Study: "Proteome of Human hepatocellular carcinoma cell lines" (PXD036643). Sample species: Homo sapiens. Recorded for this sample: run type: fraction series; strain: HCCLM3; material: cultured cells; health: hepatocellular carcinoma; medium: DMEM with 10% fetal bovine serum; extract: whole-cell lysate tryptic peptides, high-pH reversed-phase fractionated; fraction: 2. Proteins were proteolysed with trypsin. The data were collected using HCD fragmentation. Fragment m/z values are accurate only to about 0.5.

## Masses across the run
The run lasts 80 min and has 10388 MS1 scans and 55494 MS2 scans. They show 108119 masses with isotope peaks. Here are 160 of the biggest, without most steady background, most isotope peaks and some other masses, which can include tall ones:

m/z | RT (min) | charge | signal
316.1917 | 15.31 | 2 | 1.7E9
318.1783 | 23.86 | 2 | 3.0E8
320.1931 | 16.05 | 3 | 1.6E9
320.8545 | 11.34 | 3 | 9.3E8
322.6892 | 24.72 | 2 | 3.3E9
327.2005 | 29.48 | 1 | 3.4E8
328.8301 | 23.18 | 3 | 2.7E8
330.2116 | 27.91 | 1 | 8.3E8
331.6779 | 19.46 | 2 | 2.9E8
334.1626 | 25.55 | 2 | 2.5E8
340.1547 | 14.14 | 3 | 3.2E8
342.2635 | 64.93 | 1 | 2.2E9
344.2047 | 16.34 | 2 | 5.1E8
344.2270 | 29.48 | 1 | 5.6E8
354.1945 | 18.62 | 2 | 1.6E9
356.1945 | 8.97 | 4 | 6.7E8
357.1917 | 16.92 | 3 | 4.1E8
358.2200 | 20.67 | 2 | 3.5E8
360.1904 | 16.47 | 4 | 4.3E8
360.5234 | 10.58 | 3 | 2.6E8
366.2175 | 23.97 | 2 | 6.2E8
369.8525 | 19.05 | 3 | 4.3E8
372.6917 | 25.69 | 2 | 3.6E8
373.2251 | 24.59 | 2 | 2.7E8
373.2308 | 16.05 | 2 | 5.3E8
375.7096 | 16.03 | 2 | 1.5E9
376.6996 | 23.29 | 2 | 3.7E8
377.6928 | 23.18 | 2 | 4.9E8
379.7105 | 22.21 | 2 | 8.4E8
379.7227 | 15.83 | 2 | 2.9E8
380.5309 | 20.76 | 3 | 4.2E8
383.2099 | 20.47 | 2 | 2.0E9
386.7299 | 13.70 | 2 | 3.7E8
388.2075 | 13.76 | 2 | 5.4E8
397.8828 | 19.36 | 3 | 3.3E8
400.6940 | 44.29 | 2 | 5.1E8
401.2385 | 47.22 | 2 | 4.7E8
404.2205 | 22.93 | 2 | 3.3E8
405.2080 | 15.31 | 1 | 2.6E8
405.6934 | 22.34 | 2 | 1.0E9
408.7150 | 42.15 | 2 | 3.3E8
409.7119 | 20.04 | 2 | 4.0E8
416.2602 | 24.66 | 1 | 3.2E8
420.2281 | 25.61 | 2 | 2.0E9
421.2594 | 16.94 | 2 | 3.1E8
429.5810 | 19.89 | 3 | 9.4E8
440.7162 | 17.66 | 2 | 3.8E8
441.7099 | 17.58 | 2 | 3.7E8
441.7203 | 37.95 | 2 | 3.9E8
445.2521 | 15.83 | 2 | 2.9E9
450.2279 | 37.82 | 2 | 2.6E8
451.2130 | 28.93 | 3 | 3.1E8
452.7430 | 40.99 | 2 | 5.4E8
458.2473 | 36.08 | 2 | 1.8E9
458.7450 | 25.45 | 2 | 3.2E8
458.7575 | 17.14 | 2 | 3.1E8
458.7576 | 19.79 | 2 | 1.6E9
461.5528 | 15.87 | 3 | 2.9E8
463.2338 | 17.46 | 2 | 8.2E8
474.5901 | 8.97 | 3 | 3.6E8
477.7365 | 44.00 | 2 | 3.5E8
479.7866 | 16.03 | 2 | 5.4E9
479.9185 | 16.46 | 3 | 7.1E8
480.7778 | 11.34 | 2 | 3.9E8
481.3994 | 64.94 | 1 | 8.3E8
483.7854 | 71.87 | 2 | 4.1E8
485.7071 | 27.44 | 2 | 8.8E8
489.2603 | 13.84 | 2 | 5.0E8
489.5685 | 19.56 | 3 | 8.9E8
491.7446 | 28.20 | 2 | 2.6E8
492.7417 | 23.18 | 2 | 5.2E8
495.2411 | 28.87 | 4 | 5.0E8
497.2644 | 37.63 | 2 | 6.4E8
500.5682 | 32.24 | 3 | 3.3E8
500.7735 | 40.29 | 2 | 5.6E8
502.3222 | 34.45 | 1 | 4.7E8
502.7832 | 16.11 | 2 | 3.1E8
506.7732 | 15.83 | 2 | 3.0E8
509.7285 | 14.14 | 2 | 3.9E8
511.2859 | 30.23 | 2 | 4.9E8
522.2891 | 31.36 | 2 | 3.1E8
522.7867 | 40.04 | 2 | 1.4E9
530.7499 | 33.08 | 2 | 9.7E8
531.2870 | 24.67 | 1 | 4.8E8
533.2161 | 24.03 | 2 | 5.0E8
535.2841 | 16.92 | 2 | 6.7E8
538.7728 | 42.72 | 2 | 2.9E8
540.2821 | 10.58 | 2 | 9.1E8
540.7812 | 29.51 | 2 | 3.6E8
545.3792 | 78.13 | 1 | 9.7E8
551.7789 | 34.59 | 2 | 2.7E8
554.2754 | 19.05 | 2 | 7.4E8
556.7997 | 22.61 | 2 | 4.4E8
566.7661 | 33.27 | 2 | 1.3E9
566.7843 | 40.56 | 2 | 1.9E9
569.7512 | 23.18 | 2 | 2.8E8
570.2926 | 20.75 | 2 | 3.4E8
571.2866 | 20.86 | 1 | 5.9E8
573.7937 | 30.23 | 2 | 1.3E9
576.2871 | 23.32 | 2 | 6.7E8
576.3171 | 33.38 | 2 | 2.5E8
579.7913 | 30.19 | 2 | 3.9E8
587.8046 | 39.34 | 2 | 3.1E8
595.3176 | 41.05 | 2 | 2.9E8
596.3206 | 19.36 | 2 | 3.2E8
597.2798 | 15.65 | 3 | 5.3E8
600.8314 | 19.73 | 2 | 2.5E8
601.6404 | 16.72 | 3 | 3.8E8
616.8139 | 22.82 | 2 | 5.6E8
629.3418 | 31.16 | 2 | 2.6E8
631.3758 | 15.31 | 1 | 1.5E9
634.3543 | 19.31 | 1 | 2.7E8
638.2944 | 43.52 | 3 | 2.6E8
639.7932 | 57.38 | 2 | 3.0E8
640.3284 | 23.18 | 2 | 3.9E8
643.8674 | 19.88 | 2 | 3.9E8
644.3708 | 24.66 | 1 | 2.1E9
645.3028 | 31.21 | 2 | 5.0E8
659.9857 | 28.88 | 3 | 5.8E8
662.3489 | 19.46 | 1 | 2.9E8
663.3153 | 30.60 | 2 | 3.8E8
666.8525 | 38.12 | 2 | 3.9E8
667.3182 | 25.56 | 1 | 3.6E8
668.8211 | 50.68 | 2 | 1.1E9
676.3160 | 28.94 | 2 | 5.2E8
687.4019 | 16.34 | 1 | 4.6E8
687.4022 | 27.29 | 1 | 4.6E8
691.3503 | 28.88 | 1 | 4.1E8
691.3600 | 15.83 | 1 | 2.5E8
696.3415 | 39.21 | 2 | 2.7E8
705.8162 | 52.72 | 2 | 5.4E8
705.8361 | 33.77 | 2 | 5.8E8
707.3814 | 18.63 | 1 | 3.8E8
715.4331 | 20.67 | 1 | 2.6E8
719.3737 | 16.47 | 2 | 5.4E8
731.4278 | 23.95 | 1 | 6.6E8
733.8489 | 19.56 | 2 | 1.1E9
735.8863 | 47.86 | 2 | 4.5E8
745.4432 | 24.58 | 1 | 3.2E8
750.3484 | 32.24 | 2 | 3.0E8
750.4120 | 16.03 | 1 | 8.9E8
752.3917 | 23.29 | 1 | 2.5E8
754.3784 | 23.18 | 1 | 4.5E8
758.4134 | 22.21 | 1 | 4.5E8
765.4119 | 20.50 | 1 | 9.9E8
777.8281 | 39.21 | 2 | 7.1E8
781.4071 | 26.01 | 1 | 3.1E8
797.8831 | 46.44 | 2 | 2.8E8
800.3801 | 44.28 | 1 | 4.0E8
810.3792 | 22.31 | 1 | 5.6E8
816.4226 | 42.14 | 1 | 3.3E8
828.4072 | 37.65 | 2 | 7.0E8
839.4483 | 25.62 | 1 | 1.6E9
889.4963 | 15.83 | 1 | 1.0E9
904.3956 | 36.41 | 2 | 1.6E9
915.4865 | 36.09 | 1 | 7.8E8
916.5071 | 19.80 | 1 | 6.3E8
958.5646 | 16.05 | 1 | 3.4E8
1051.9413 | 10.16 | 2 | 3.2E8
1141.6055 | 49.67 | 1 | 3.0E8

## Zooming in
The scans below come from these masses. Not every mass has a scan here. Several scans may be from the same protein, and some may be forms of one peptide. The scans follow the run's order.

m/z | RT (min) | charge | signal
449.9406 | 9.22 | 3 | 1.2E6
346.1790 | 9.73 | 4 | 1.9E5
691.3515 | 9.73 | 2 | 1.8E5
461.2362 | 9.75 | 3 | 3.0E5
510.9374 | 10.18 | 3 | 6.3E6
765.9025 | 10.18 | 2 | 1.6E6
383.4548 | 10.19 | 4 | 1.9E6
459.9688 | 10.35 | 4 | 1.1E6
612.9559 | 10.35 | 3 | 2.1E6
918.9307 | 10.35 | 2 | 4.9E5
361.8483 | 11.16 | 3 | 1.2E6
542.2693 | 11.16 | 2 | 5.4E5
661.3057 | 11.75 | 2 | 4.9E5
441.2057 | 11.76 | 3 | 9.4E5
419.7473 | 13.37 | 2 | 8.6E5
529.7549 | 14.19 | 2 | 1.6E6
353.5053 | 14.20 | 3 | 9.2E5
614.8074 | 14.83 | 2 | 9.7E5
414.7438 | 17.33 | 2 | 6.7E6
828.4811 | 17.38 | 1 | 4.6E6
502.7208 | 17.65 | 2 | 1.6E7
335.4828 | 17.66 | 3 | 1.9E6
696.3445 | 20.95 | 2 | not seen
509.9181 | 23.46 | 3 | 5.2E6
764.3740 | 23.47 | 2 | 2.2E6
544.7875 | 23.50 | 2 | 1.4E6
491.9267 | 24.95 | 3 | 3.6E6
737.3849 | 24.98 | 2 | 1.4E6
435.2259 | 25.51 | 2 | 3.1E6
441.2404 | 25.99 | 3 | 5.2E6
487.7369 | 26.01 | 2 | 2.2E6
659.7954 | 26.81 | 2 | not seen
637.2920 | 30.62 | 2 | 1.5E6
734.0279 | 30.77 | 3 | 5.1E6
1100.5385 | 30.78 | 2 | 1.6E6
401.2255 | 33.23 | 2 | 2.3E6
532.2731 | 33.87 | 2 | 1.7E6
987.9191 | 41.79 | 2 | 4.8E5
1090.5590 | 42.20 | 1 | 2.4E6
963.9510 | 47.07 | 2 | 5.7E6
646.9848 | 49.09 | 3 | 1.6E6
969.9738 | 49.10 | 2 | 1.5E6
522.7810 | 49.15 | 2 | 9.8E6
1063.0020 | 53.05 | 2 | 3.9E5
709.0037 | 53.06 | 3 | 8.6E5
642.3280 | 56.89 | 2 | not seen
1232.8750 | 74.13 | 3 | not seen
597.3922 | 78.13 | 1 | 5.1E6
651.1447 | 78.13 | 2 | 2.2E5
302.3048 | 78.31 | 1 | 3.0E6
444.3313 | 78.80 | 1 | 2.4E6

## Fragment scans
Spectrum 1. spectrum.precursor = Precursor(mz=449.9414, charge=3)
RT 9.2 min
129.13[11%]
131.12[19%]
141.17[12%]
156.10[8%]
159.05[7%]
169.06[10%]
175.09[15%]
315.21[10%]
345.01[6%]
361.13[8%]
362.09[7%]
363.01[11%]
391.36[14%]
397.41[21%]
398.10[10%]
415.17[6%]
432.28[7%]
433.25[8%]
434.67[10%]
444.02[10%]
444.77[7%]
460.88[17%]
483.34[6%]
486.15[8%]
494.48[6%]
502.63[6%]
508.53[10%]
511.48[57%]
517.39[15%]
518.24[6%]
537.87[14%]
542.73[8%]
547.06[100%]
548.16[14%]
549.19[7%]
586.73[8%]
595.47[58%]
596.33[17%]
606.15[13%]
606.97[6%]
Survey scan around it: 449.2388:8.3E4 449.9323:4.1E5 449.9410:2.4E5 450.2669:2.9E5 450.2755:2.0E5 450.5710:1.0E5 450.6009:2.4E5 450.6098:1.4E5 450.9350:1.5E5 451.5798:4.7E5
Assignment: SARSVILIFSVR
Conf.: 90%
From: YTH domain-containing protein 1 (YTHDC1, Q96MU7)
Peaks accounted for:
  175.09 y(1)
  361.13 y(3)
  517.39 y(9)^2+
  595.47 y(10)^2+
  397.41 y(10)^3+
  159.05 b(2)
  315.21 b(3)
  494.48 b(9)^2+
  537.87 b(10)^2+
  483.34 b(5)-H2O
  131.12 a(2)
  508.53 y(4) or y(9)-H2O^2+
  444.02 parent-H2O^3+

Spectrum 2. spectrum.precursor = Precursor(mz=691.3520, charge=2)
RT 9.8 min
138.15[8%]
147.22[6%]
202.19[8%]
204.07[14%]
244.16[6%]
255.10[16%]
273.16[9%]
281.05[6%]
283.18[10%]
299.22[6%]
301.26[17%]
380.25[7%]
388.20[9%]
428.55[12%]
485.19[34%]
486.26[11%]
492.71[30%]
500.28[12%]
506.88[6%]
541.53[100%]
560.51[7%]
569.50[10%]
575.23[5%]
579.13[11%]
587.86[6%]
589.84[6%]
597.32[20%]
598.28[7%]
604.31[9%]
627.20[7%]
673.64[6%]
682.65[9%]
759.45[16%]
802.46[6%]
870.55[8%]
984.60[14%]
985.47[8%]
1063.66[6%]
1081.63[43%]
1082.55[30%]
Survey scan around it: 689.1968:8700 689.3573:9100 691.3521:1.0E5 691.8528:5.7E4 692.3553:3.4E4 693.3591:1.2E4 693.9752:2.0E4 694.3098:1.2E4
Assignment: GGSVPPQHHPSGPK
Conf.: 99%
From: Sorting nexin-18 (SNX18, Q96RF0)
Peaks accounted for:
  147.22 y(1)
  244.16 y(2)
  388.20 y(4)
  485.19 y(5)
  759.45 y(7)
  984.60 y(9)
  492.71 y(9)^2+
  1081.63 y(10)
  202.19 b(3)
  604.31 y(6)-H2O
  870.55 y(8)-NH3
  283.18 b(4)-H2O
  273.16 a(4)
  301.26 y(3) or b(4)
  541.53 y(10)^2+ or b(11)^2+
  682.65 parent-H2O^2+
  486.26 y(5) 13C
  985.47 y(9) 13C
  1082.55 y(10) 13C

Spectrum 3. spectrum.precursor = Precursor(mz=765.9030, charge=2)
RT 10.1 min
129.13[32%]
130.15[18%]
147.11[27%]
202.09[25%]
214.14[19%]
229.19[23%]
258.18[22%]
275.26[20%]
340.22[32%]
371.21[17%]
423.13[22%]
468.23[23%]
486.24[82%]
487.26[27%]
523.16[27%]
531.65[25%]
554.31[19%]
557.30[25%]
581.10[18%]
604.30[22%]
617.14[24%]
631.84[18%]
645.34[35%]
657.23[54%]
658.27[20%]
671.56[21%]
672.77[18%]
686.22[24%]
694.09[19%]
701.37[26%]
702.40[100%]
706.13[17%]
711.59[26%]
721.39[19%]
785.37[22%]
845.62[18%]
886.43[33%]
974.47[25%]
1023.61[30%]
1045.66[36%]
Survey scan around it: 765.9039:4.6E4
Assignment: LKEHHTVEAPGGQK
Conf.: 99%
From: Calmodulin-regulated spectrin-associated protein 2 (CAMSAP2, Q08AD1)
Peaks accounted for:
  147.11 y(1)
  275.26 y(2)
  486.24 y(5)
  557.30 y(6)
  686.22 y(7)
  785.37 y(8)
  886.43 y(9)
  1023.61 y(10)
  371.21 b(3)
  645.34 b(5)
  974.47 b(8)
  1045.66 b(9)
  129.13 y(1)-H2O
  258.18 y(2)-NH3
  468.23 y(5)-H2O
  214.14 a(2)
  487.26 y(5) 13C

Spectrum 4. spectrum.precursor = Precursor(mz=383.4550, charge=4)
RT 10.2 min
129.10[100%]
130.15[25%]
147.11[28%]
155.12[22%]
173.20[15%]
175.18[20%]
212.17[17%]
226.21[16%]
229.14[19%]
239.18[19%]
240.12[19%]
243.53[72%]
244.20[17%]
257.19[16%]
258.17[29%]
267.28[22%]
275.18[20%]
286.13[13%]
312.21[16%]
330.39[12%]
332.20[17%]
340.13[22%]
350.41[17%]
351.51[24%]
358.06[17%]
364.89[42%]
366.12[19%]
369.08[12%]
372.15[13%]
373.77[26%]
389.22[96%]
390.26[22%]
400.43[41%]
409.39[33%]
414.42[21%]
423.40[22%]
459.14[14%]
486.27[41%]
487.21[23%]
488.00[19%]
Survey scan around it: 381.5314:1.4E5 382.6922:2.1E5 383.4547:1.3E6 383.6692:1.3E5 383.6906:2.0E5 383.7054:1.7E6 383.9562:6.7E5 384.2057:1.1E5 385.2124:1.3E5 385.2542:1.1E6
The same neutral mass as scan 3, at another charge and at about the same time. Recurring here: scan 3's y(1), y(2) and y(5).
Assignment: LKEHHTVEAPGGQK
Conf.: 99%
From: Calmodulin-regulated spectrin-associated protein 2 (CAMSAP2, Q08AD1)
Peaks accounted for:
  147.11 y(1)
  275.18 y(2)
  332.20 y(3)
  389.22 y(4)
  486.27 y(5)
  373.77 b(6)^2+
  423.40 b(7)^2+
  129.10 y(1)-H2O
  390.26 y(4) 13C

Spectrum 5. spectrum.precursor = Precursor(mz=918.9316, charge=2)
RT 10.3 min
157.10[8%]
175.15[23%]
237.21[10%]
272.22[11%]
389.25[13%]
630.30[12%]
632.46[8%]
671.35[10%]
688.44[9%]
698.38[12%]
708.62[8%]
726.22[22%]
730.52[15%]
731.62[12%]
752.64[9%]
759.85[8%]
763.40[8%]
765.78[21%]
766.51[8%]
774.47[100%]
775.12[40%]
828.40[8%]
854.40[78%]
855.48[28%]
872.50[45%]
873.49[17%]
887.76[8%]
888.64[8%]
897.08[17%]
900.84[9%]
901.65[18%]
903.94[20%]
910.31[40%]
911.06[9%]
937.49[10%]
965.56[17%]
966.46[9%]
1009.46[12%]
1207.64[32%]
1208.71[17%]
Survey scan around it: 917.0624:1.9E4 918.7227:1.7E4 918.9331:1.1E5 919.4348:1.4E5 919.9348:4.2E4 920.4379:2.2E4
Assignment: SSDSPRPTHPSPQSSNR
Conf.: 99%
From: Calmodulin-regulated spectrin-associated protein 2 (CAMSAP2, Q08AD1)
Peaks accounted for:
  688.44 y(6)
  872.50 y(8)
  1009.46 y(9)
  1207.64 y(11)
  774.47 y(14)^2+
  630.30 b(6)
  828.40 b(8)
  965.56 b(9)
  671.35 y(6)-NH3
  937.49 a(9)
  157.10 b(2)-H2O or y(1)-H2O
  175.15 b(2) or y(1)
  272.22 y(2)-NH3 or b(3)-H2O
  910.31 parent-H2O^2+
  873.49 y(8) 13C
  966.46 b(9) 13C
  1208.71 y(11) 13C

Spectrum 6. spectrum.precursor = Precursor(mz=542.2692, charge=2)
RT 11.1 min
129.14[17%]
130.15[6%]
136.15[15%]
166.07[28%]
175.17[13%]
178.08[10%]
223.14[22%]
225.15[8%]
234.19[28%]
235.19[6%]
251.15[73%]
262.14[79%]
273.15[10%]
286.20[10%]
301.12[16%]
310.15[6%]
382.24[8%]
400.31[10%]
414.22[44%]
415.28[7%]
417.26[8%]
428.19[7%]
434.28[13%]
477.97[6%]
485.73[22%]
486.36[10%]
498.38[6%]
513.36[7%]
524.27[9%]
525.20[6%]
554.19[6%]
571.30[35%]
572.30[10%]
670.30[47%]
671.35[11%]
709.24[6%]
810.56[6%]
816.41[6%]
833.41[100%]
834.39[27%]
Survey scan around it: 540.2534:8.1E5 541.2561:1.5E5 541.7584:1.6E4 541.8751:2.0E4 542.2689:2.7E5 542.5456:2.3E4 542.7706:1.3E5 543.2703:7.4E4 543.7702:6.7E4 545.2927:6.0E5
Assignment: LHYVHGDSR
Conf.: 99%
From: Leucine-rich repeat-containing protein 14 (LRRC14, Q15048)
Peaks accounted for:
  175.17 y(1)
  262.14 y(2)
  434.28 y(4)
  571.30 y(5)
  286.20 y(5)^2+
  670.30 y(6)
  833.41 y(7)
  485.73 y(8)^2+
  251.15 b(2)
  414.22 b(3)
  513.36 b(4)
  554.19 y(5)-NH3
  816.41 y(7)-NH3
  223.14 a(2)
  136.15 immonium Y
  415.28 b(3) 13C
  572.30 y(5) 13C
  671.35 y(6) 13C
  834.39 y(7) 13C

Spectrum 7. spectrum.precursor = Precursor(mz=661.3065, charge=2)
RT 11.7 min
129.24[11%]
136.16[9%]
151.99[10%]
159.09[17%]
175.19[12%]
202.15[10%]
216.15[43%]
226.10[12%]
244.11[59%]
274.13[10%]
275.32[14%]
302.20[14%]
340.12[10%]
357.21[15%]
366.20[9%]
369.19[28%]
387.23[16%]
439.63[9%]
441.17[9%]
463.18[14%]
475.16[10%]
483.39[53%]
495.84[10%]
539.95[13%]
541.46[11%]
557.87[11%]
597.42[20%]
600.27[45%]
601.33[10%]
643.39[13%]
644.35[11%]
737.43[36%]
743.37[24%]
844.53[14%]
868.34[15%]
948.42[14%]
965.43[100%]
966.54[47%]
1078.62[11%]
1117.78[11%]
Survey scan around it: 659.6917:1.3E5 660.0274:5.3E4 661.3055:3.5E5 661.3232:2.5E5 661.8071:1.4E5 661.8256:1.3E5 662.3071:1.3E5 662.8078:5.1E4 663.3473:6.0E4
Assignment: NELPMHHNSSR
Conf.: 99%
From: Centromere protein C (CENPC, Q03188)
Peaks accounted for:
  175.19 y(1)
  463.18 y(4)
  600.27 y(5)
  737.43 y(6)
  369.19 y(6)^2+
  868.34 y(7)
  965.43 y(8)
  483.39 y(8)^2+
  1078.62 y(9)
  539.95 y(9)^2+
  244.11 b(2)
  357.21 b(3)
  948.42 y(8)-NH3
  226.10 b(2)-H2O
  340.12 b(3)-NH3
  216.15 a(2)
  601.33 y(5) 13C
  966.54 y(8) 13C

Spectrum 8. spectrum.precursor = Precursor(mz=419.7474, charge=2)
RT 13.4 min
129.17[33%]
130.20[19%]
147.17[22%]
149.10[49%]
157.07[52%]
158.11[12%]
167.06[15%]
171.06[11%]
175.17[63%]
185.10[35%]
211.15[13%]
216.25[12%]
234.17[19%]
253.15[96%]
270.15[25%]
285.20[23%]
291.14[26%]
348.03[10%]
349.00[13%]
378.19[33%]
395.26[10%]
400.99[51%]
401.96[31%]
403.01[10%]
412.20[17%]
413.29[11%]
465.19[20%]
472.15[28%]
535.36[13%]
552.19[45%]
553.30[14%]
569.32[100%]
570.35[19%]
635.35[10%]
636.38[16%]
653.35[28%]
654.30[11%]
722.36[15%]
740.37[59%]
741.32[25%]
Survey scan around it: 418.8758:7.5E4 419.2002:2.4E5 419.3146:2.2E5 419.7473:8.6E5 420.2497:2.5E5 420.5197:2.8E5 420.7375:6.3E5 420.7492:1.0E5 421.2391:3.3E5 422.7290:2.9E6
Assignment: IRPPAER
Conf.: 70%
Peaks accounted for:
  175.17 y(1)
  472.15 y(4)
  569.32 y(5)
  285.20 y(5)^2+
  270.15 b(2)
  535.36 b(5)
  157.07 y(1)-H2O
  253.15 b(2)-NH3
  570.35 y(5) 13C

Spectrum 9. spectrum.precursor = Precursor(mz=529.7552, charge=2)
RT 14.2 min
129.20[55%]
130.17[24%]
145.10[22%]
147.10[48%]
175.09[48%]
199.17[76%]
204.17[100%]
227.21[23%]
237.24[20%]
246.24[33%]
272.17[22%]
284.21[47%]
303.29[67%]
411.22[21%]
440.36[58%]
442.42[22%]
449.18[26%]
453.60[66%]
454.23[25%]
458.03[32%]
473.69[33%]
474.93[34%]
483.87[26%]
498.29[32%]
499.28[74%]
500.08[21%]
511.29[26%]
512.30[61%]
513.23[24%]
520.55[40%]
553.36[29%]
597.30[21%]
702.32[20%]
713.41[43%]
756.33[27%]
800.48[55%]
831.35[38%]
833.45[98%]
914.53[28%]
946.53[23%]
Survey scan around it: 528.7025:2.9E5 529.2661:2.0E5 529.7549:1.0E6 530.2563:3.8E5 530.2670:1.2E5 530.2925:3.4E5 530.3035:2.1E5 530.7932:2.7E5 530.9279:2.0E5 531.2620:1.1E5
Assignment: GSNSC[+57.0215]LHVGK
Conf.: 99%
From: Sperm-associated antigen 1 (SPAG1, Q07617)
Peaks accounted for:
  147.10 y(1)
  204.17 y(2)
  303.29 y(3)
  440.36 y(4)
  553.36 y(5)
  713.41 y(6)
  800.48 y(7)
  914.53 y(8)
  458.03 y(8)^2+
  145.10 b(2)
  756.33 b(7)
  129.20 y(1)-H2O
  520.55 parent-H2O^2+

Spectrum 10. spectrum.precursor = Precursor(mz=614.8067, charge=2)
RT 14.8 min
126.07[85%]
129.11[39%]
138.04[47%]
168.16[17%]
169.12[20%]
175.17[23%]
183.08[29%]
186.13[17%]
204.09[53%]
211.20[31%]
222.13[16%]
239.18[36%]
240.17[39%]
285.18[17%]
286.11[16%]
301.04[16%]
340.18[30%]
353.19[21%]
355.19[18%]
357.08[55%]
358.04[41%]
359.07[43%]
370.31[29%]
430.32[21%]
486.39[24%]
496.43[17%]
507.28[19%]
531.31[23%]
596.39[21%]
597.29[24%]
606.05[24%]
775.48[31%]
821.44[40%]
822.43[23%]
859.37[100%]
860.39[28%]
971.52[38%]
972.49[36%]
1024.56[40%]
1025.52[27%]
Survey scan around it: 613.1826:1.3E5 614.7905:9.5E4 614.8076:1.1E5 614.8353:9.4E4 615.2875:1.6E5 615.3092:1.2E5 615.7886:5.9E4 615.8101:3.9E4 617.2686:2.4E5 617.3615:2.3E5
Assignment: QKLPC[+57.0215]SENPR
Conf.: 90%
From: Breast cancer type 1 susceptibility protein (BRCA1, P38398)
Peaks accounted for:
  175.17 y(1)
  859.37 y(7)
  430.32 y(7)^2+
  972.49 y(8)
  370.31 b(3)
  239.18 b(2)-H2O
  240.17 b(2)-NH3
  353.19 b(3)-NH3
  606.05 parent-H2O^2+
  860.39 y(7) 13C

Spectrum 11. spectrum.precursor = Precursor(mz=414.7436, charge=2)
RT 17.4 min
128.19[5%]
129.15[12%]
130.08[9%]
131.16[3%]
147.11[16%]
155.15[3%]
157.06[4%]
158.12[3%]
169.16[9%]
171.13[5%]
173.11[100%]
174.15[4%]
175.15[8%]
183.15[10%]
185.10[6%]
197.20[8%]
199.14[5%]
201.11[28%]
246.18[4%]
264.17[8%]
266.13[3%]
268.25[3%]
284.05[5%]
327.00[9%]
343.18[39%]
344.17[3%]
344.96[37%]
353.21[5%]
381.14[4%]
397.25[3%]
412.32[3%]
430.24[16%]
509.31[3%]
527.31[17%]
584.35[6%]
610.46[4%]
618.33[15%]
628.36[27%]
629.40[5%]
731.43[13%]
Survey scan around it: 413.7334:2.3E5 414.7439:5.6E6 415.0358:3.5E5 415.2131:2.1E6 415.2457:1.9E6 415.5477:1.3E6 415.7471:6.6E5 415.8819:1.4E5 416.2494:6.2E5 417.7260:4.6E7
Assignment: TVTPSPVK
Conf.: 99%
From: Nuclear ubiquitous casein and cyclin-dependent kinase substrate 1 (NUCKS1, Q9H1E3)
Peaks accounted for:
  147.11 y(1)
  246.18 y(2)
  343.18 y(3)
  430.24 y(4)
  527.31 y(5)
  264.17 y(5)^2+
  628.36 y(6)
  201.11 b(2)
  129.15 y(1)-H2O
  412.32 y(4)-H2O
  509.31 y(5)-H2O
  183.15 b(2)-H2O
  381.14 b(4)-H2O
  173.11 a(2)
  629.40 y(6) 13C

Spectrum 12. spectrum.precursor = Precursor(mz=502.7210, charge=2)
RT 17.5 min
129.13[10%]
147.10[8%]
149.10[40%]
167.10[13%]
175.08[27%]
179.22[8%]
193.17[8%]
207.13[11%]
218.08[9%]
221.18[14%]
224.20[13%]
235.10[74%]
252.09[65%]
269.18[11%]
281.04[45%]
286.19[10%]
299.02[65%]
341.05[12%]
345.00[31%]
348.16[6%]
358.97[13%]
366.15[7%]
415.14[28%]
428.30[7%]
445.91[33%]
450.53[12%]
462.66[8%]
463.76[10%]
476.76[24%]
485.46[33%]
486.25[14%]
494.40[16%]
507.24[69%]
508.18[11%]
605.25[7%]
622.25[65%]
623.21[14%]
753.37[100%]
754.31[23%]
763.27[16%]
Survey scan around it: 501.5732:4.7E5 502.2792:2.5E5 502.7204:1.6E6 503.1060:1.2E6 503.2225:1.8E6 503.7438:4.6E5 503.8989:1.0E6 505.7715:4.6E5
Assignment: NHMDGFQR
Conf.: 99%
From: Phosphatidylinositol-3-phosphatase SAC1 (SACM1L, Q9NTJ5)
Peaks accounted for:
  175.08 y(1)
  507.24 y(4)
  622.25 y(5)
  753.37 y(6)
  445.91 y(7)^2+
  252.09 b(2)
  286.19 y(2)-NH3
  605.25 y(5)-NH3
  235.10 b(2)-NH3
  366.15 b(3)-NH3
  224.20 a(2)
  508.18 y(4) 13C
  623.21 y(5) 13C
  754.31 y(6) 13C

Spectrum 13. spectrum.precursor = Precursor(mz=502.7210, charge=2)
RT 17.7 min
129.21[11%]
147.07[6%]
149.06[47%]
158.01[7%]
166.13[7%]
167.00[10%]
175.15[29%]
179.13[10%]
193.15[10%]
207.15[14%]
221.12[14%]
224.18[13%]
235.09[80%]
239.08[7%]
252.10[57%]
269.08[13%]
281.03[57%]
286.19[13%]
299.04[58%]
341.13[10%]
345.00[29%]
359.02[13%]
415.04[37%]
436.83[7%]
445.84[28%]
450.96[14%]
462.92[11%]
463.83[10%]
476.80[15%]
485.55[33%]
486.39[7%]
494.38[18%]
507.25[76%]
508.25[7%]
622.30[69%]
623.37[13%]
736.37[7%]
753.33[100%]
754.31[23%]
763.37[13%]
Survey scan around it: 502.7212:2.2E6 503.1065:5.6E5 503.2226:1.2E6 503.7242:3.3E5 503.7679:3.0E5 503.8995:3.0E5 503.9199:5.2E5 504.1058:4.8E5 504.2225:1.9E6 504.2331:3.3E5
The same precursor as scan 12 and at about the same time. Recurring here: scan 12's b(2), y(1), y(4), y(5), y(6) and y(7)^2+.
Assignment: NHMDGFQR
Conf.: 99%
From: Phosphatidylinositol-3-phosphatase SAC1 (SACM1L, Q9NTJ5)
Peaks accounted for:
  175.15 y(1)
  507.25 y(4)
  622.30 y(5)
  753.33 y(6)
  445.84 y(7)^2+
  252.10 b(2)
  158.01 y(1)-NH3
  286.19 y(2)-NH3
  736.37 y(6)-NH3
  436.83 y(7)-H2O^2+
  235.09 b(2)-NH3
  224.18 a(2)
  508.25 y(4) 13C
  623.37 y(5) 13C
  754.31 y(6) 13C

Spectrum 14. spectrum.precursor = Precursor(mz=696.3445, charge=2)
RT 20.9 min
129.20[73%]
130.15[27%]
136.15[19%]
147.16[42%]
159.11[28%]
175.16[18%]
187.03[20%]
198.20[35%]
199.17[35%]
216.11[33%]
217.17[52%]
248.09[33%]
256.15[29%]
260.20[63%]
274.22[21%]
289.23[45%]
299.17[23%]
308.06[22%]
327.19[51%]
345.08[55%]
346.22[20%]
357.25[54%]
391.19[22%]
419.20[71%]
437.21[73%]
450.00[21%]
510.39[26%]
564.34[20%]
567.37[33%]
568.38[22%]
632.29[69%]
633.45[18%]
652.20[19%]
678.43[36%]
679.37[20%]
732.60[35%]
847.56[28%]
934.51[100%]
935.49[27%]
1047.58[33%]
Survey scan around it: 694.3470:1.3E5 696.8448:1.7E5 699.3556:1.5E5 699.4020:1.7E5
Assignment: GASEISDSC[+57.0215]KPLK
Conf.: 99%
From: Histone-lysine N-methyltransferase NSD3 (NSD3, Q9BZ95)
Peaks accounted for:
  147.16 y(1)
  260.20 y(2)
  357.25 y(3)
  732.60 y(6)
  847.56 y(7)
  934.51 y(8)
  1047.58 y(9)
  216.11 b(3)
  345.08 b(4)
  198.20 b(3)-H2O
  327.19 b(4)-H2O
  129.20 b(2) or y(1)-H2O
  935.49 y(8) 13C

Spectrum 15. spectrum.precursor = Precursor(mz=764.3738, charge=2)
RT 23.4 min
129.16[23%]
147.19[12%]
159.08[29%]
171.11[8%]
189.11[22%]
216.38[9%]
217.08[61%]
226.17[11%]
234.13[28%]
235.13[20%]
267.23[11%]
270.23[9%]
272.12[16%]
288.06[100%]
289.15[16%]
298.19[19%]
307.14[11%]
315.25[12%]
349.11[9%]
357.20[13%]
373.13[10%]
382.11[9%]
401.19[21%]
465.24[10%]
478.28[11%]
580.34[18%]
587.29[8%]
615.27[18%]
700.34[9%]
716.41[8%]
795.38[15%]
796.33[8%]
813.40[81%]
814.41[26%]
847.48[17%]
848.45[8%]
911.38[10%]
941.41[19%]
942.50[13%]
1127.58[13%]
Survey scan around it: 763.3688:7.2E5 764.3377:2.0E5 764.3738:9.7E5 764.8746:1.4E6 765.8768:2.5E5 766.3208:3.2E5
Assignment: SEALWKPTHEDSK
Conf.: 99%
From: General transcription factor 3C polypeptide 4 (GTF3C4, Q9UKN8)
Peaks accounted for:
  147.19 y(1)
  234.13 y(2)
  349.11 y(3)
  478.28 y(4)
  615.27 y(5)
  716.41 y(6)
  813.40 y(7)
  941.41 y(8)
  1127.58 y(9)
  217.08 b(2)
  288.06 b(3)
  401.19 b(4)
  587.29 b(5)
  129.16 y(1)-H2O
  270.23 b(3)-H2O
  189.11 a(2)
  373.13 a(4)
  795.38 b(7)-NH3 or y(7)-H2O
  159.08 immonium W
  814.41 y(7) 13C
  942.50 y(8) 13C

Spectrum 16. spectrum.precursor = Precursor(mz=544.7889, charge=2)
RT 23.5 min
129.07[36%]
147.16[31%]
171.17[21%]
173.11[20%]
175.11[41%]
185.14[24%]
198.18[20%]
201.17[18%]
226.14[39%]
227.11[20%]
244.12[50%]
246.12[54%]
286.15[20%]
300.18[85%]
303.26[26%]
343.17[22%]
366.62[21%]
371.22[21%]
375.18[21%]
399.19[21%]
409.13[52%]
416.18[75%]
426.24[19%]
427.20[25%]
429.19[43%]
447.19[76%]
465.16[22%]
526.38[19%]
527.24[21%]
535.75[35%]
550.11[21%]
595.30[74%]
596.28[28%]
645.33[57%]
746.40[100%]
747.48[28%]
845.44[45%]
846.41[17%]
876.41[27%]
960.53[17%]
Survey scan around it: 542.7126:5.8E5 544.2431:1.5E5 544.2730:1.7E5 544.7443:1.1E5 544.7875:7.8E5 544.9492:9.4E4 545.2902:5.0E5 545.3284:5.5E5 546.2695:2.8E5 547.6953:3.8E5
Assignment: QDVTVVGSAGR
Conf.: 90%
Other possibilities: QDVQM[+15.9949]KPVK, 5%
The fragments do not clearly separate these candidates.
Fragments explained for the leading candidate:
  175.11 y(1)
  303.26 y(3)
  447.19 y(5)
  645.33 y(7)
  746.40 y(8)
  845.44 y(9)
  960.53 y(10)
  244.12 b(2)
  343.17 b(3)
  286.15 y(3)-NH3
  226.14 b(2)-H2O
  426.24 b(4)-H2O
  427.20 b(4)-NH3
  416.18 a(4)
  535.75 parent-H2O^2+
  747.48 y(8) 13C
  846.41 y(9) 13C

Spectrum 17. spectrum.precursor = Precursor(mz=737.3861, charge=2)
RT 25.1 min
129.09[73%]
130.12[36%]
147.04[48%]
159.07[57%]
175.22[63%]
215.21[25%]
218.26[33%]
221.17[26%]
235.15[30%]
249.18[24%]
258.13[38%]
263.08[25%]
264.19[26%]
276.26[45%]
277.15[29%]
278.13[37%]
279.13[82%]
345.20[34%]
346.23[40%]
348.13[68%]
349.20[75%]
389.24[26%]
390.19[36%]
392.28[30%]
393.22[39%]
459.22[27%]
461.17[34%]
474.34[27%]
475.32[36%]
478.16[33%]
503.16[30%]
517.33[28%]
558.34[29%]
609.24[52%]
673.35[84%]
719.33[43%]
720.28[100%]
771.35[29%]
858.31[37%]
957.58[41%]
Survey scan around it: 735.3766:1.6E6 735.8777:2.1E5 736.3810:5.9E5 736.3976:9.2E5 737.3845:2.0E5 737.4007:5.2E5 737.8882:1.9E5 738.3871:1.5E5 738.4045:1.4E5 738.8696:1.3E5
Assignment: KKEDGEGNVWIAK
Conf.: 99%
From: Tubulin--tyrosine ligase (TTL, Q8NG68)
Peaks accounted for:
  147.04 y(1)
  218.26 y(2)
  517.33 y(4)
  459.22 y(8)^2+
  609.24 y(11)^2+
  673.35 y(12)^2+
  558.34 b(5)
  858.31 b(8)
  957.58 b(9)
  129.09 y(1)-H2O
  159.07 immonium W

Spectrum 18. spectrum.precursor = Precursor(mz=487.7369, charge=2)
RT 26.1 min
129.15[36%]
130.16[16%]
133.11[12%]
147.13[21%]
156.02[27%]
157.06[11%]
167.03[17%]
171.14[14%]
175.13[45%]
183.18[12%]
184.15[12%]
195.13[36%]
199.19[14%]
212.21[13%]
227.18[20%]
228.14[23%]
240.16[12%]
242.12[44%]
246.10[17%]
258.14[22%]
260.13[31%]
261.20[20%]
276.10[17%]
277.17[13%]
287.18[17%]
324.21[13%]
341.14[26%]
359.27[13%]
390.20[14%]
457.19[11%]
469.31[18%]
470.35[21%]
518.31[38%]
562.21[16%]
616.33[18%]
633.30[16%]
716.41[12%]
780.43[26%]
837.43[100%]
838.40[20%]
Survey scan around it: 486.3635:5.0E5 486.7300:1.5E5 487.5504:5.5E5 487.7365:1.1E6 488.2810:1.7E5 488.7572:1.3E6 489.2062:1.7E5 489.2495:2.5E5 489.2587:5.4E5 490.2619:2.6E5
Assignment: HGFDTLER
Conf.: 99%
From: Molybdenum cofactor sulfurase (MOCOS, Q96EN8)
Peaks accounted for:
  175.13 y(1)
  518.31 y(4)
  260.13 y(4)^2+
  633.30 y(5)
  780.43 y(6)
  837.43 y(7)
  195.13 b(2)
  457.19 b(4)
  287.18 y(2)-NH3
  616.33 y(5)-NH3
  324.21 b(3)-H2O
  167.03 a(2)
  838.40 y(7) 13C

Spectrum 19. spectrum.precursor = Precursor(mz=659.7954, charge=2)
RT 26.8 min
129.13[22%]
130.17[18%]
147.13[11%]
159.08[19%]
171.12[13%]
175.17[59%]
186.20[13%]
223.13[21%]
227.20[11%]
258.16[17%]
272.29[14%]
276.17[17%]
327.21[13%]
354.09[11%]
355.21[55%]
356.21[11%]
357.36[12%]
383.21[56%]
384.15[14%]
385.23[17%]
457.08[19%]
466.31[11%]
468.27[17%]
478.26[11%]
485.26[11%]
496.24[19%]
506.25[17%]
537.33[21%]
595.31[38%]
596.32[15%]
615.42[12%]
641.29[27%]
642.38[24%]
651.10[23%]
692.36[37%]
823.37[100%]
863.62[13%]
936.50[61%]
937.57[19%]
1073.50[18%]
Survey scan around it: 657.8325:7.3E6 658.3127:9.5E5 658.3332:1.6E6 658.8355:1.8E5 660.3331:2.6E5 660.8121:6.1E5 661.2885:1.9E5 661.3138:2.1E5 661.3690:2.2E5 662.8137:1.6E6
Assignment: SSAHIMGEAMER
Conf.: 99%
From: Threonine--tRNA ligase 1, cytoplasmic (TARS1, P26639)
Peaks accounted for:
  175.17 y(1)
  506.25 y(4)
  692.36 y(6)
  823.37 y(7)
  936.50 y(8)
  1073.50 y(9)
  537.33 y(9)^2+
  383.21 b(4)
  496.24 b(5)
  478.26 b(5)-H2O
  147.13 a(2)
  355.21 a(4)
  468.27 a(5)
  651.10 parent-H2O^2+
  384.15 b(4) 13C
  937.57 y(8) 13C

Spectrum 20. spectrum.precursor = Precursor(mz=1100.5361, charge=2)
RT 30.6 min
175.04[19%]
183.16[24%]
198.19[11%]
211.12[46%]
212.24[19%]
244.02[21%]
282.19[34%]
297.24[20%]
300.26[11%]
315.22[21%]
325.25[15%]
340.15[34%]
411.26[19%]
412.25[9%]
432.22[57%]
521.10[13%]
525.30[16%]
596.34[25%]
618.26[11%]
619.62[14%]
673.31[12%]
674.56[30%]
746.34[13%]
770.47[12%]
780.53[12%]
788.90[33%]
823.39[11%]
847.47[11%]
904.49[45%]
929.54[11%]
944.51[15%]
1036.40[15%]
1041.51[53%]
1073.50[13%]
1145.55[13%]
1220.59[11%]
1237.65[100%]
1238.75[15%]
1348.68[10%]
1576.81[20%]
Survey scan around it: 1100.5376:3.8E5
Assignment: EGGVPLAPNQPVHGTQADQER
Conf.: 99%
From: Autophagy-related protein 13 (ATG13, O75143)
Peaks accounted for:
  175.04 y(1)
  432.22 y(3)
  618.26 y(5)
  746.34 y(6)
  847.47 y(7)
  904.49 y(8)
  1041.51 y(9)
  1237.65 y(11)
  619.62 y(11)^2+
  1576.81 y(14)
  788.90 y(14)^2+
  929.54 y(17)^2+
  1036.40 y(20)^2+
  244.02 b(3)
  1220.59 y(11)-NH3
  1348.68 y(12)-NH3
  674.56 y(12)-H2O^2+
  325.25 b(4)-H2O
  315.22 a(4)
  525.30 a(6)
  596.34 a(7)
  1238.75 y(11) 13C

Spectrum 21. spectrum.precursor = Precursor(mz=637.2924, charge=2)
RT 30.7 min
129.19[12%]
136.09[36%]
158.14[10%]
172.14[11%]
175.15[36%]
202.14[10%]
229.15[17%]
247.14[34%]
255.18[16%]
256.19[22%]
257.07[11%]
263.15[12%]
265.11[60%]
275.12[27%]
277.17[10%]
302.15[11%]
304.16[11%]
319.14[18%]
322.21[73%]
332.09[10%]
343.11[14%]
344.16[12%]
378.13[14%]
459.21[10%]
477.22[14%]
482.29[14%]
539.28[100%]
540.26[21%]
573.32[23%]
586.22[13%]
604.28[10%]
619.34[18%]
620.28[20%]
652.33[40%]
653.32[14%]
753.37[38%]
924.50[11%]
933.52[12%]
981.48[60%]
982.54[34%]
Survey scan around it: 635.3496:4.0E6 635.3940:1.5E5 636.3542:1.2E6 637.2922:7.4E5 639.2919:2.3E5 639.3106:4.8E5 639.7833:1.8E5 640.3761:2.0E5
Assignment: EYGGNTLGYGSR
Conf.: 99%
From: Probable E3 ubiquitin-protein ligase HECTD4 (HECTD4, Q9Y4D8)
Peaks accounted for:
  175.15 y(1)
  319.14 y(3)
  482.29 y(4)
  539.28 y(5)
  652.33 y(6)
  753.37 y(7)
  924.50 y(9)
  981.48 y(10)
  158.14 y(1)-NH3
  302.15 y(3)-NH3
  275.12 b(2)-H2O
  332.09 b(3)-H2O
  604.28 b(6)-H2O
  265.11 a(2)
  322.21 a(3)
  136.09 immonium Y
  540.26 y(5) 13C
  653.32 y(6) 13C
  982.54 y(10) 13C

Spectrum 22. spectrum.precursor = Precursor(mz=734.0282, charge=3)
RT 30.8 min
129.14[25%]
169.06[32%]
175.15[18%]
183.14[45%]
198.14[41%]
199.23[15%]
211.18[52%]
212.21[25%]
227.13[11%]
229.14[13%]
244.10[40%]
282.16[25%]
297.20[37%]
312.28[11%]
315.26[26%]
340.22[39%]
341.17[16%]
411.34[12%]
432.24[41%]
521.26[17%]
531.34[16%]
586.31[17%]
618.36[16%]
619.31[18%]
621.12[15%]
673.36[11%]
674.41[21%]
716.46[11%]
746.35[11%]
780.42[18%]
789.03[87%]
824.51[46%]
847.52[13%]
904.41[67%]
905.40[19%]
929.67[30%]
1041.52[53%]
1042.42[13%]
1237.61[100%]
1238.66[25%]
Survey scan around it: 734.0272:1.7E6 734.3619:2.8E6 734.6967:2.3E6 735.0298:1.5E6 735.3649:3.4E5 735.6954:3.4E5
Same neutral mass as scan 20, in a different charge state and at about the same time. The peaks in common include scan 20's y(6), y(7), y(8), y(9), y(11), y(11)^2+, y(14)^2+ and y(17)^2+.
Assignment: EGGVPLAPNQPVHGTQADQER
Conf.: 99%
From: Autophagy-related protein 13 (ATG13, O75143)
Peaks accounted for:
  175.15 y(1)
  432.24 y(3)
  618.36 y(5)
  746.35 y(6)
  847.52 y(7)
  904.41 y(8)
  1041.52 y(9)
  521.26 y(9)^2+
  1237.61 y(11)
  619.31 y(11)^2+
  789.03 y(14)^2+
  824.51 y(15)^2+
  929.67 y(17)^2+
  244.10 b(3)
  674.41 y(12)-H2O^2+
  169.06 b(2)-H2O
  227.13 b(3)-NH3
  315.26 a(4)
  905.40 y(8) 13C
  1042.42 y(9) 13C
  1238.66 y(11) 13C

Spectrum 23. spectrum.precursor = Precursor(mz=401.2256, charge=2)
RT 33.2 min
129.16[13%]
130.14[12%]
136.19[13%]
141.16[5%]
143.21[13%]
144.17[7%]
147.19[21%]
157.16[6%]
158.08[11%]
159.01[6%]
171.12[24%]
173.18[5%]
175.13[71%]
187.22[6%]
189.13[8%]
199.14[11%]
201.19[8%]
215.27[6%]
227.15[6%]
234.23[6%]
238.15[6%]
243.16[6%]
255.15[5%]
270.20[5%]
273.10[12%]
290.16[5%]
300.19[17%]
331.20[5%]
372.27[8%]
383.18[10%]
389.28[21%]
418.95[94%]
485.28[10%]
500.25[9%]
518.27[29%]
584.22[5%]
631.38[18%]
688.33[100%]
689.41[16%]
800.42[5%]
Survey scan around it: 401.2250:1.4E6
Assignment: IGLEVDR
Conf.: 99%
From: YTH domain-containing protein 1 (YTHDC1, Q96MU7)
Peaks accounted for:
  175.13 y(1)
  290.16 y(2)
  389.28 y(3)
  518.27 y(4)
  631.38 y(5)
  688.33 y(6)
  171.12 b(2)
  157.16 y(1)-H2O
  158.08 y(1)-NH3
  273.10 y(2)-NH3
  372.27 y(3)-NH3
  500.25 y(4)-H2O
  143.21 a(2)
  689.41 y(6) 13C

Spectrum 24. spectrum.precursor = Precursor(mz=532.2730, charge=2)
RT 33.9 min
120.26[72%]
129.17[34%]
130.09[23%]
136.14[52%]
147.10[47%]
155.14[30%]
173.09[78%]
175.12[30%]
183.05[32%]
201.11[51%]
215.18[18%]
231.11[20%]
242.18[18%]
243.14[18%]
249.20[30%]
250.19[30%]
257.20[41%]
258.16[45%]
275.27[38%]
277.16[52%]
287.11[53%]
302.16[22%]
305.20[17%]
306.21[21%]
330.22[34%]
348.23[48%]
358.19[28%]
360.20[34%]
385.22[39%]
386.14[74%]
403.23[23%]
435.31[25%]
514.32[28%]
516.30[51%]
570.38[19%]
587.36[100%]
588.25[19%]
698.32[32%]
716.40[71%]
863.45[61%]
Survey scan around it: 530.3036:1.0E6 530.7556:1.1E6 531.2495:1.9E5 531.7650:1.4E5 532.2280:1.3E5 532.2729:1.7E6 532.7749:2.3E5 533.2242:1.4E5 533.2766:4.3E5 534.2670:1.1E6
Assignment: EAFEALQQK
Conf.: 99%
From: Cytoskeleton-associated protein 4 (CKAP4, Q07065)
Peaks accounted for:
  147.10 y(1)
  275.27 y(2)
  403.23 y(3)
  516.30 y(4)
  587.36 y(5)
  716.40 y(6)
  863.45 y(7)
  201.11 b(2)
  348.23 b(3)
  257.20 y(2)-H2O
  385.22 y(3)-H2O
  570.38 y(5)-NH3
  183.05 b(2)-H2O
  330.22 b(3)-H2O
  173.09 a(2)
  120.26 immonium F
  588.25 y(5) 13C

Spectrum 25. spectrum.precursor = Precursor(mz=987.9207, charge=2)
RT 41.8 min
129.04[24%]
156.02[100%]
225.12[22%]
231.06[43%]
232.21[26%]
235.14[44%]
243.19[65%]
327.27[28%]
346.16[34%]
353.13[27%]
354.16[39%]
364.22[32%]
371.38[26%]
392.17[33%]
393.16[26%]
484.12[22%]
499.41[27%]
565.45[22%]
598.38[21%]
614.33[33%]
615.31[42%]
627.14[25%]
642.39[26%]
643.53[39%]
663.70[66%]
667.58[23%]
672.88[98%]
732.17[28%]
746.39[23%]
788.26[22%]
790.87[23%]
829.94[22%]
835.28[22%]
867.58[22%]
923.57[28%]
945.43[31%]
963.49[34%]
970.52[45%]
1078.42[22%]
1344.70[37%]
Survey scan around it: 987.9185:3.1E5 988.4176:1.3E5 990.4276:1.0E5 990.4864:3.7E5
Assignment: EHDYRDEHFDFIQSH
Conf.: 98%
From: Cytoplasmic dynein 1 light intermediate chain 1 (DYNC1LI1, Q9Y6G9)
Peaks accounted for:
  156.02 y(1)
  243.19 y(2)
  371.38 y(3)
  484.12 y(4)
  746.39 y(6)
  923.57 y(14)^2+
  945.43 b(7)
  615.31 b(9)^2+
  1344.70 b(10)
  672.88 b(10)^2+
  225.12 y(2)-H2O
  353.13 y(3)-H2O
  364.22 b(3)-H2O
  354.16 a(3)
  788.26 a(6)

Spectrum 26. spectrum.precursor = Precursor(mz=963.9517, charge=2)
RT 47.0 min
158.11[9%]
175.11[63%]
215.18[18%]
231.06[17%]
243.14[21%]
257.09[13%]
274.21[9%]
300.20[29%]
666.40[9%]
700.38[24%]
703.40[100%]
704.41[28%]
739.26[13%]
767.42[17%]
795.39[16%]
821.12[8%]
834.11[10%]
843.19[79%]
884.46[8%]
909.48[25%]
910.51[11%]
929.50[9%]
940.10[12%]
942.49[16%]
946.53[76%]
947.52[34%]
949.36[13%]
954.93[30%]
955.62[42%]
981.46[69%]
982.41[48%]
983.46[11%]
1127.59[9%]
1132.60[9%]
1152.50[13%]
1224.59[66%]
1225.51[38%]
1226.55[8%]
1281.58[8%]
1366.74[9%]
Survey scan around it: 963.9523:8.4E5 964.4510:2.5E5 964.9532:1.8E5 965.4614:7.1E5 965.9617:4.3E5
Assignment: LEGLGSSEADQDGLASTVR with a sodium ion in place of a proton (+21.982 Da); the site is not settled
Conf.: 40%
From: Cytoskeleton-associated protein 4 (CKAP4, Q07065), if the peptide is right
Peaks accounted for:
  175.11 y(1)
  274.21 y(2)
  703.40 y(7)
  946.53 y(9)
  1132.60 y(11)
  843.19 y(17)^2+
  243.14 b(2)
  300.20 b(3)
  795.39 b(8)
  981.46 b(10)
  1224.59 b(12)
  1281.58 b(13)
  158.11 y(1)-NH3
  929.50 y(9)-NH3
  834.11 y(17)-H2O^2+
  215.18 a(2)
  767.42 a(8)
  954.93 parent-H2O^2+
  704.41 y(7) 13C
  947.52 y(9) 13C
  982.41 b(10) 13C
  1225.51 b(12) 13C

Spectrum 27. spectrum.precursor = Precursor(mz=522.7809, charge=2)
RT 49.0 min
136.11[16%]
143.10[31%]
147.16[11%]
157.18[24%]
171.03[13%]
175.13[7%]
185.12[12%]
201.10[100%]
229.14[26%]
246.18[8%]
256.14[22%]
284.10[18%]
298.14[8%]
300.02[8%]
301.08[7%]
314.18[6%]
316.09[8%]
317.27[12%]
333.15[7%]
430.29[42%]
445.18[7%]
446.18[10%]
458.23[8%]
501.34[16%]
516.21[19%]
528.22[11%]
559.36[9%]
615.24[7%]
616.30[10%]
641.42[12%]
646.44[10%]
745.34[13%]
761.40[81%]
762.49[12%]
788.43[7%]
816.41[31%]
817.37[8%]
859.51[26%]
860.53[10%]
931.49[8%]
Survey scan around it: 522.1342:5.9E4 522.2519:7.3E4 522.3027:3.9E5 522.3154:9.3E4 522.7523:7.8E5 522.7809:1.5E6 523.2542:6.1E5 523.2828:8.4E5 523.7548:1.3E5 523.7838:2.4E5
Assignment: LLGEDSPVSK
Conf.: 70%
Other possibilities: LGLEDSPVSK, 10%
The peaks leave doubt about the order of one residue pair.
From: Aminopeptidase RNPEPL1 (RNPEPL1, Q9HAU8), if the peptide is right
Fragments explained for the leading candidate:
  147.16 y(1)
  333.15 y(3)
  430.29 y(4)
  761.40 y(7)
  931.49 y(9)
  284.10 b(3)
  528.22 b(5)
  256.14 a(3)
  762.49 y(7) 13C

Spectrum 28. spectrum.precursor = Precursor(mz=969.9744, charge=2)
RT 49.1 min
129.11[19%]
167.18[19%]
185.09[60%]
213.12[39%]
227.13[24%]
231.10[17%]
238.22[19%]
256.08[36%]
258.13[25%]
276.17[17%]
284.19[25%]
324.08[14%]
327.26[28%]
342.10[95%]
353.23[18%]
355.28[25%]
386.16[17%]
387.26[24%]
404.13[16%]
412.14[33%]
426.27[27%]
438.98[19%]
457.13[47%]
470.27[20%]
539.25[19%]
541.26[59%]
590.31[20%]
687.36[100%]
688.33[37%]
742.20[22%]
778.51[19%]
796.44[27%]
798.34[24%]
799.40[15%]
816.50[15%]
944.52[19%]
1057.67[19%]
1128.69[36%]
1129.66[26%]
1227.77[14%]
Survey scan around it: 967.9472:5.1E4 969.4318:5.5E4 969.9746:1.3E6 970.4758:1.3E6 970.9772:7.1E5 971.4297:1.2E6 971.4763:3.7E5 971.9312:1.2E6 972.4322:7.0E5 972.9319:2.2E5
Assignment: DPEDPSAVALKEPWQEK
Conf.: 99%
From: Phosphatidylinositol 4-kinase beta (PI4KB, Q9UBF8)
Peaks accounted for:
  276.17 y(2)
  404.13 y(3)
  590.31 y(4)
  687.36 y(5)
  816.50 y(6)
  944.52 y(7)
  1057.67 y(8)
  1128.69 y(9)
  1227.77 y(10)
  742.20 y(13)^2+
  213.12 b(2)
  342.10 b(3)
  457.13 b(4)
  129.11 y(1)-H2O
  258.13 y(2)-H2O
  386.16 y(3)-H2O
  387.26 y(3)-NH3
  798.34 y(6)-H2O
  324.08 b(3)-H2O
  185.09 a(2)
  688.33 y(5) 13C
  1129.66 y(9) 13C

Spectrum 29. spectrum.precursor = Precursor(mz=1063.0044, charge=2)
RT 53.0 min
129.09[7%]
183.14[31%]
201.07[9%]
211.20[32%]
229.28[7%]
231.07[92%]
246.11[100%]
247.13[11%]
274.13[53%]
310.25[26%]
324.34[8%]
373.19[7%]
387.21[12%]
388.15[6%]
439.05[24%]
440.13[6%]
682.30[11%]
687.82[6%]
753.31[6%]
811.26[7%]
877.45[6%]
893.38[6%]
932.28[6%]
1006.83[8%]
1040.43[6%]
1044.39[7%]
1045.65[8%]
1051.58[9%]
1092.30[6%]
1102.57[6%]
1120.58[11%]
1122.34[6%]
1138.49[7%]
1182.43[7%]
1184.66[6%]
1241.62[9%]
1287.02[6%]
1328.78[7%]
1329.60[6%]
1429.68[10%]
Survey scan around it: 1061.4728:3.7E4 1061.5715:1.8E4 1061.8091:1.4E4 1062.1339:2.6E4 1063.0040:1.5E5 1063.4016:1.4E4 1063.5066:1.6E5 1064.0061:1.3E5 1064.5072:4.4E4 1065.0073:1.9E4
Assignment: C[+57.0215]ILPLVTSGDEEEEKDYK
Conf.: 99%
From: Endoplasmic reticulum lectin 1 (ERLEC1, Q96DZ1)
Peaks accounted for:
  310.25 y(2)
  682.30 y(5)
  811.26 y(6)
  1184.66 y(9)
  1241.62 y(10)
  1328.78 y(11)
  1429.68 y(12)
  274.13 b(2)
  387.21 b(3)
  129.09 y(1)-H2O
  1051.58 y(8)-H2O
  246.11 a(2)
  1329.60 y(11) 13C

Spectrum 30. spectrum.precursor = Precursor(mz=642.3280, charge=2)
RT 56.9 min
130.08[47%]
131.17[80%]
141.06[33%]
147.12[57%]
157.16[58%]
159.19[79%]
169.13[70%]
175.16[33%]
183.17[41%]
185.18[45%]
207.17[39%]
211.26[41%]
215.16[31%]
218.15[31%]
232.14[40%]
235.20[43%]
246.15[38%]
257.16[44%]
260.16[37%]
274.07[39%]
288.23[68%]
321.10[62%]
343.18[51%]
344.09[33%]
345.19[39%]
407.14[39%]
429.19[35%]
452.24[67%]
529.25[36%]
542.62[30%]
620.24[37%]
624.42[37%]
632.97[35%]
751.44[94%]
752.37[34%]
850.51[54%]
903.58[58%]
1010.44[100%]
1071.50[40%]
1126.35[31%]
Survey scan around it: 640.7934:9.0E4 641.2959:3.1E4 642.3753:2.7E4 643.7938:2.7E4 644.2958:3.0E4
Assignment: LC[+57.0215]C[+57.0215]VGSSLFLK
Conf.: 99%
From: Phospholipid-transporting ATPase ABCA1 (ABCA1, O95477)
Peaks accounted for:
  147.12 y(1)
  260.16 y(2)
  407.14 y(3)
  751.44 y(7)
  850.51 y(8)
  1010.44 y(9)
  274.07 b(2)
  246.15 a(2)
  752.37 y(7) 13C

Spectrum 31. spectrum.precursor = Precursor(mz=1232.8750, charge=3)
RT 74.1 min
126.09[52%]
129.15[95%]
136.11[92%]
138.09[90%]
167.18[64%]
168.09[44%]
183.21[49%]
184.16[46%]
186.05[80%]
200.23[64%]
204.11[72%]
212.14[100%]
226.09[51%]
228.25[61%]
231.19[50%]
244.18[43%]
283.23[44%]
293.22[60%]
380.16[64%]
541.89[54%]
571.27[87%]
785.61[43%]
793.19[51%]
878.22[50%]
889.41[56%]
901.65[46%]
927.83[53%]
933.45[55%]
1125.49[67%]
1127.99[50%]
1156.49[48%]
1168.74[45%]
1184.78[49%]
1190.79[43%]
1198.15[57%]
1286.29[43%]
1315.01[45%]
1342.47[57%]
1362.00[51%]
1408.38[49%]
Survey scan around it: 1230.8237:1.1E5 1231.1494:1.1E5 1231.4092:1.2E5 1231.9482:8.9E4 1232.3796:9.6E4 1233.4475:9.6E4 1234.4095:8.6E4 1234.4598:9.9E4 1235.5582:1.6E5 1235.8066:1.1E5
Assignment: no confident match

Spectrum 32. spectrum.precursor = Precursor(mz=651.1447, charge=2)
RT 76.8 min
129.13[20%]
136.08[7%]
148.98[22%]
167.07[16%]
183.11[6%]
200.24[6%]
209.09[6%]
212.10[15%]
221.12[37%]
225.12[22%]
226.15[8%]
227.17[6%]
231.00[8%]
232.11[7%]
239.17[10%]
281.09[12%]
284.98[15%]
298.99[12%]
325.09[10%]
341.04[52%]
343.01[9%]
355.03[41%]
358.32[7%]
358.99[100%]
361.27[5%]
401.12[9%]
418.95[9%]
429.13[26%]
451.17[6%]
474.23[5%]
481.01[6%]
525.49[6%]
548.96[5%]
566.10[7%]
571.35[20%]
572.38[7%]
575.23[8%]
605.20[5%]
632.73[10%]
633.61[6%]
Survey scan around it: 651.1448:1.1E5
Assignment: unidentified

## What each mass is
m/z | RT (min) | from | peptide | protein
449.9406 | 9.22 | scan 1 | SARSVILIFSVR | YTHDC1
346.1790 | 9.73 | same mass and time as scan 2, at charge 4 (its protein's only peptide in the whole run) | GGSVPPQHHPSGPK | SNX18 (rests on one peptide)
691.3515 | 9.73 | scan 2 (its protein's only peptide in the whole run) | GGSVPPQHHPSGPK | SNX18 (rests on one peptide)
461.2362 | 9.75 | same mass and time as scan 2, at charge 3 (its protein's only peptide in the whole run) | GGSVPPQHHPSGPK | SNX18 (rests on one peptide)
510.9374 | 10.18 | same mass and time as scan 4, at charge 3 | LKEHHTVEAPGGQK | CAMSAP2
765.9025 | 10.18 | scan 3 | LKEHHTVEAPGGQK | CAMSAP2
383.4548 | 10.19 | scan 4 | LKEHHTVEAPGGQK | CAMSAP2
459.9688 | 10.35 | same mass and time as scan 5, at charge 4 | SSDSPRPTHPSPQSSNR | CAMSAP2
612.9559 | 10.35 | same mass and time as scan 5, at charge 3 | SSDSPRPTHPSPQSSNR | CAMSAP2
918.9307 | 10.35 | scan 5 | SSDSPRPTHPSPQSSNR | CAMSAP2
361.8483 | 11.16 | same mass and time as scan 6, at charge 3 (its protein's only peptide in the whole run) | LHYVHGDSR | LRRC14 (rests on one peptide)
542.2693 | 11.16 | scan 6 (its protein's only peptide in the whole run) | LHYVHGDSR | LRRC14 (rests on one peptide)
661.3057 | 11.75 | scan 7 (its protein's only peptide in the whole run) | NELPMHHNSSR | CENPC (rests on one peptide)
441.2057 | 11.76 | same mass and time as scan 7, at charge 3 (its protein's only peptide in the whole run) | NELPMHHNSSR | CENPC (rests on one peptide)
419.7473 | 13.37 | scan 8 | IRPPAER (uncertain) | -
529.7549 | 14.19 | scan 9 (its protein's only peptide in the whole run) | GSNSC[+57.0215]LHVGK | SPAG1 (rests on one peptide)
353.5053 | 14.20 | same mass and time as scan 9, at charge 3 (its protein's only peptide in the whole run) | GSNSC[+57.0215]LHVGK | SPAG1 (rests on one peptide)
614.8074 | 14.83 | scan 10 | QKLPC[+57.0215]SENPR | BRCA1
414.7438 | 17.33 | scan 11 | TVTPSPVK | NUCKS1
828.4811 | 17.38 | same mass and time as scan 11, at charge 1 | TVTPSPVK | NUCKS1
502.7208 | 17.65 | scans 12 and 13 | NHMDGFQR | SACM1L
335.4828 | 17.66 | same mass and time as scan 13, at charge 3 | NHMDGFQR | SACM1L
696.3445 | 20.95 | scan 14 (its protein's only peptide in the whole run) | GASEISDSC[+57.0215]KPLK | NSD3 (rests on one peptide)
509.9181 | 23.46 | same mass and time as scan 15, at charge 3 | SEALWKPTHEDSK | GTF3C4
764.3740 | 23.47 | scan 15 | SEALWKPTHEDSK | GTF3C4
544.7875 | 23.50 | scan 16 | QDVTVVGSAGR | -
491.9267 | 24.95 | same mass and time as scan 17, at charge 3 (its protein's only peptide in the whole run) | KKEDGEGNVWIAK | TTL (rests on one peptide)
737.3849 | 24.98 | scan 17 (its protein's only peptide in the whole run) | KKEDGEGNVWIAK | TTL (rests on one peptide)
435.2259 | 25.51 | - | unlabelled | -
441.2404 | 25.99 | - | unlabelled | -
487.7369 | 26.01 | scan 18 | HGFDTLER | MOCOS
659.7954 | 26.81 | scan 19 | SSAHIMGEAMER | TARS1
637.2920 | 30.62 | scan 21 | EYGGNTLGYGSR | HECTD4
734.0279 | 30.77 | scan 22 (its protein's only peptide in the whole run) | EGGVPLAPNQPVHGTQADQER | ATG13 (rests on one peptide)
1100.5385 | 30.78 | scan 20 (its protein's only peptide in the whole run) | EGGVPLAPNQPVHGTQADQER | ATG13 (rests on one peptide)
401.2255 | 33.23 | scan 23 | IGLEVDR | YTHDC1
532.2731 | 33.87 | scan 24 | EAFEALQQK | CKAP4
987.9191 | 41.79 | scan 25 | EHDYRDEHFDFIQSH | DYNC1LI1
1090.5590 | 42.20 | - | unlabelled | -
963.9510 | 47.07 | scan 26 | LEGLGSSEADQDGLASTVR with a sodium ion in place of a proton (+21.982 Da) (unlocalised) (only a guess) | CKAP4, if the peptide is right
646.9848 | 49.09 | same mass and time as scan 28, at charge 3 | DPEDPSAVALKEPWQEK | PI4KB
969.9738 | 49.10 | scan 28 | DPEDPSAVALKEPWQEK | PI4KB
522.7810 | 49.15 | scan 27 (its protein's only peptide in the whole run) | LLGEDSPVSK (uncertain) | RNPEPL1, if the peptide is right (rests on one peptide)
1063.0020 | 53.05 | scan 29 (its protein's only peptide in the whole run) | C[+57.0215]ILPLVTSGDEEEEKDYK | ERLEC1 (rests on one peptide)
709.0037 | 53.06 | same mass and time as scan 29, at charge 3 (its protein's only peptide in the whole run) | C[+57.0215]ILPLVTSGDEEEEKDYK | ERLEC1 (rests on one peptide)
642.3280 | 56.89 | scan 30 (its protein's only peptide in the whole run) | LC[+57.0215]C[+57.0215]VGSSLFLK | ABCA1 (rests on one peptide)
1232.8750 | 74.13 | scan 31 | unlabelled | -
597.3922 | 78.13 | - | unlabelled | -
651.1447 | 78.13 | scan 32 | unlabelled | -
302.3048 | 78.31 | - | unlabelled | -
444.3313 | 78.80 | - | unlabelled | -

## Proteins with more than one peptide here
- Scans 1 and 23: 2 peptides of YTH domain-containing protein 1 (YTHDC1, Q96MU7). These scans cover residues 155-161 and 393-404 of its 727 residues.
- Scans 3, 4 and 5: 2 peptides of Calmodulin-regulated spectrin-associated protein 2 (CAMSAP2, Q08AD1). These scans cover residues 202-215 and 960-976 of its 1489 residues.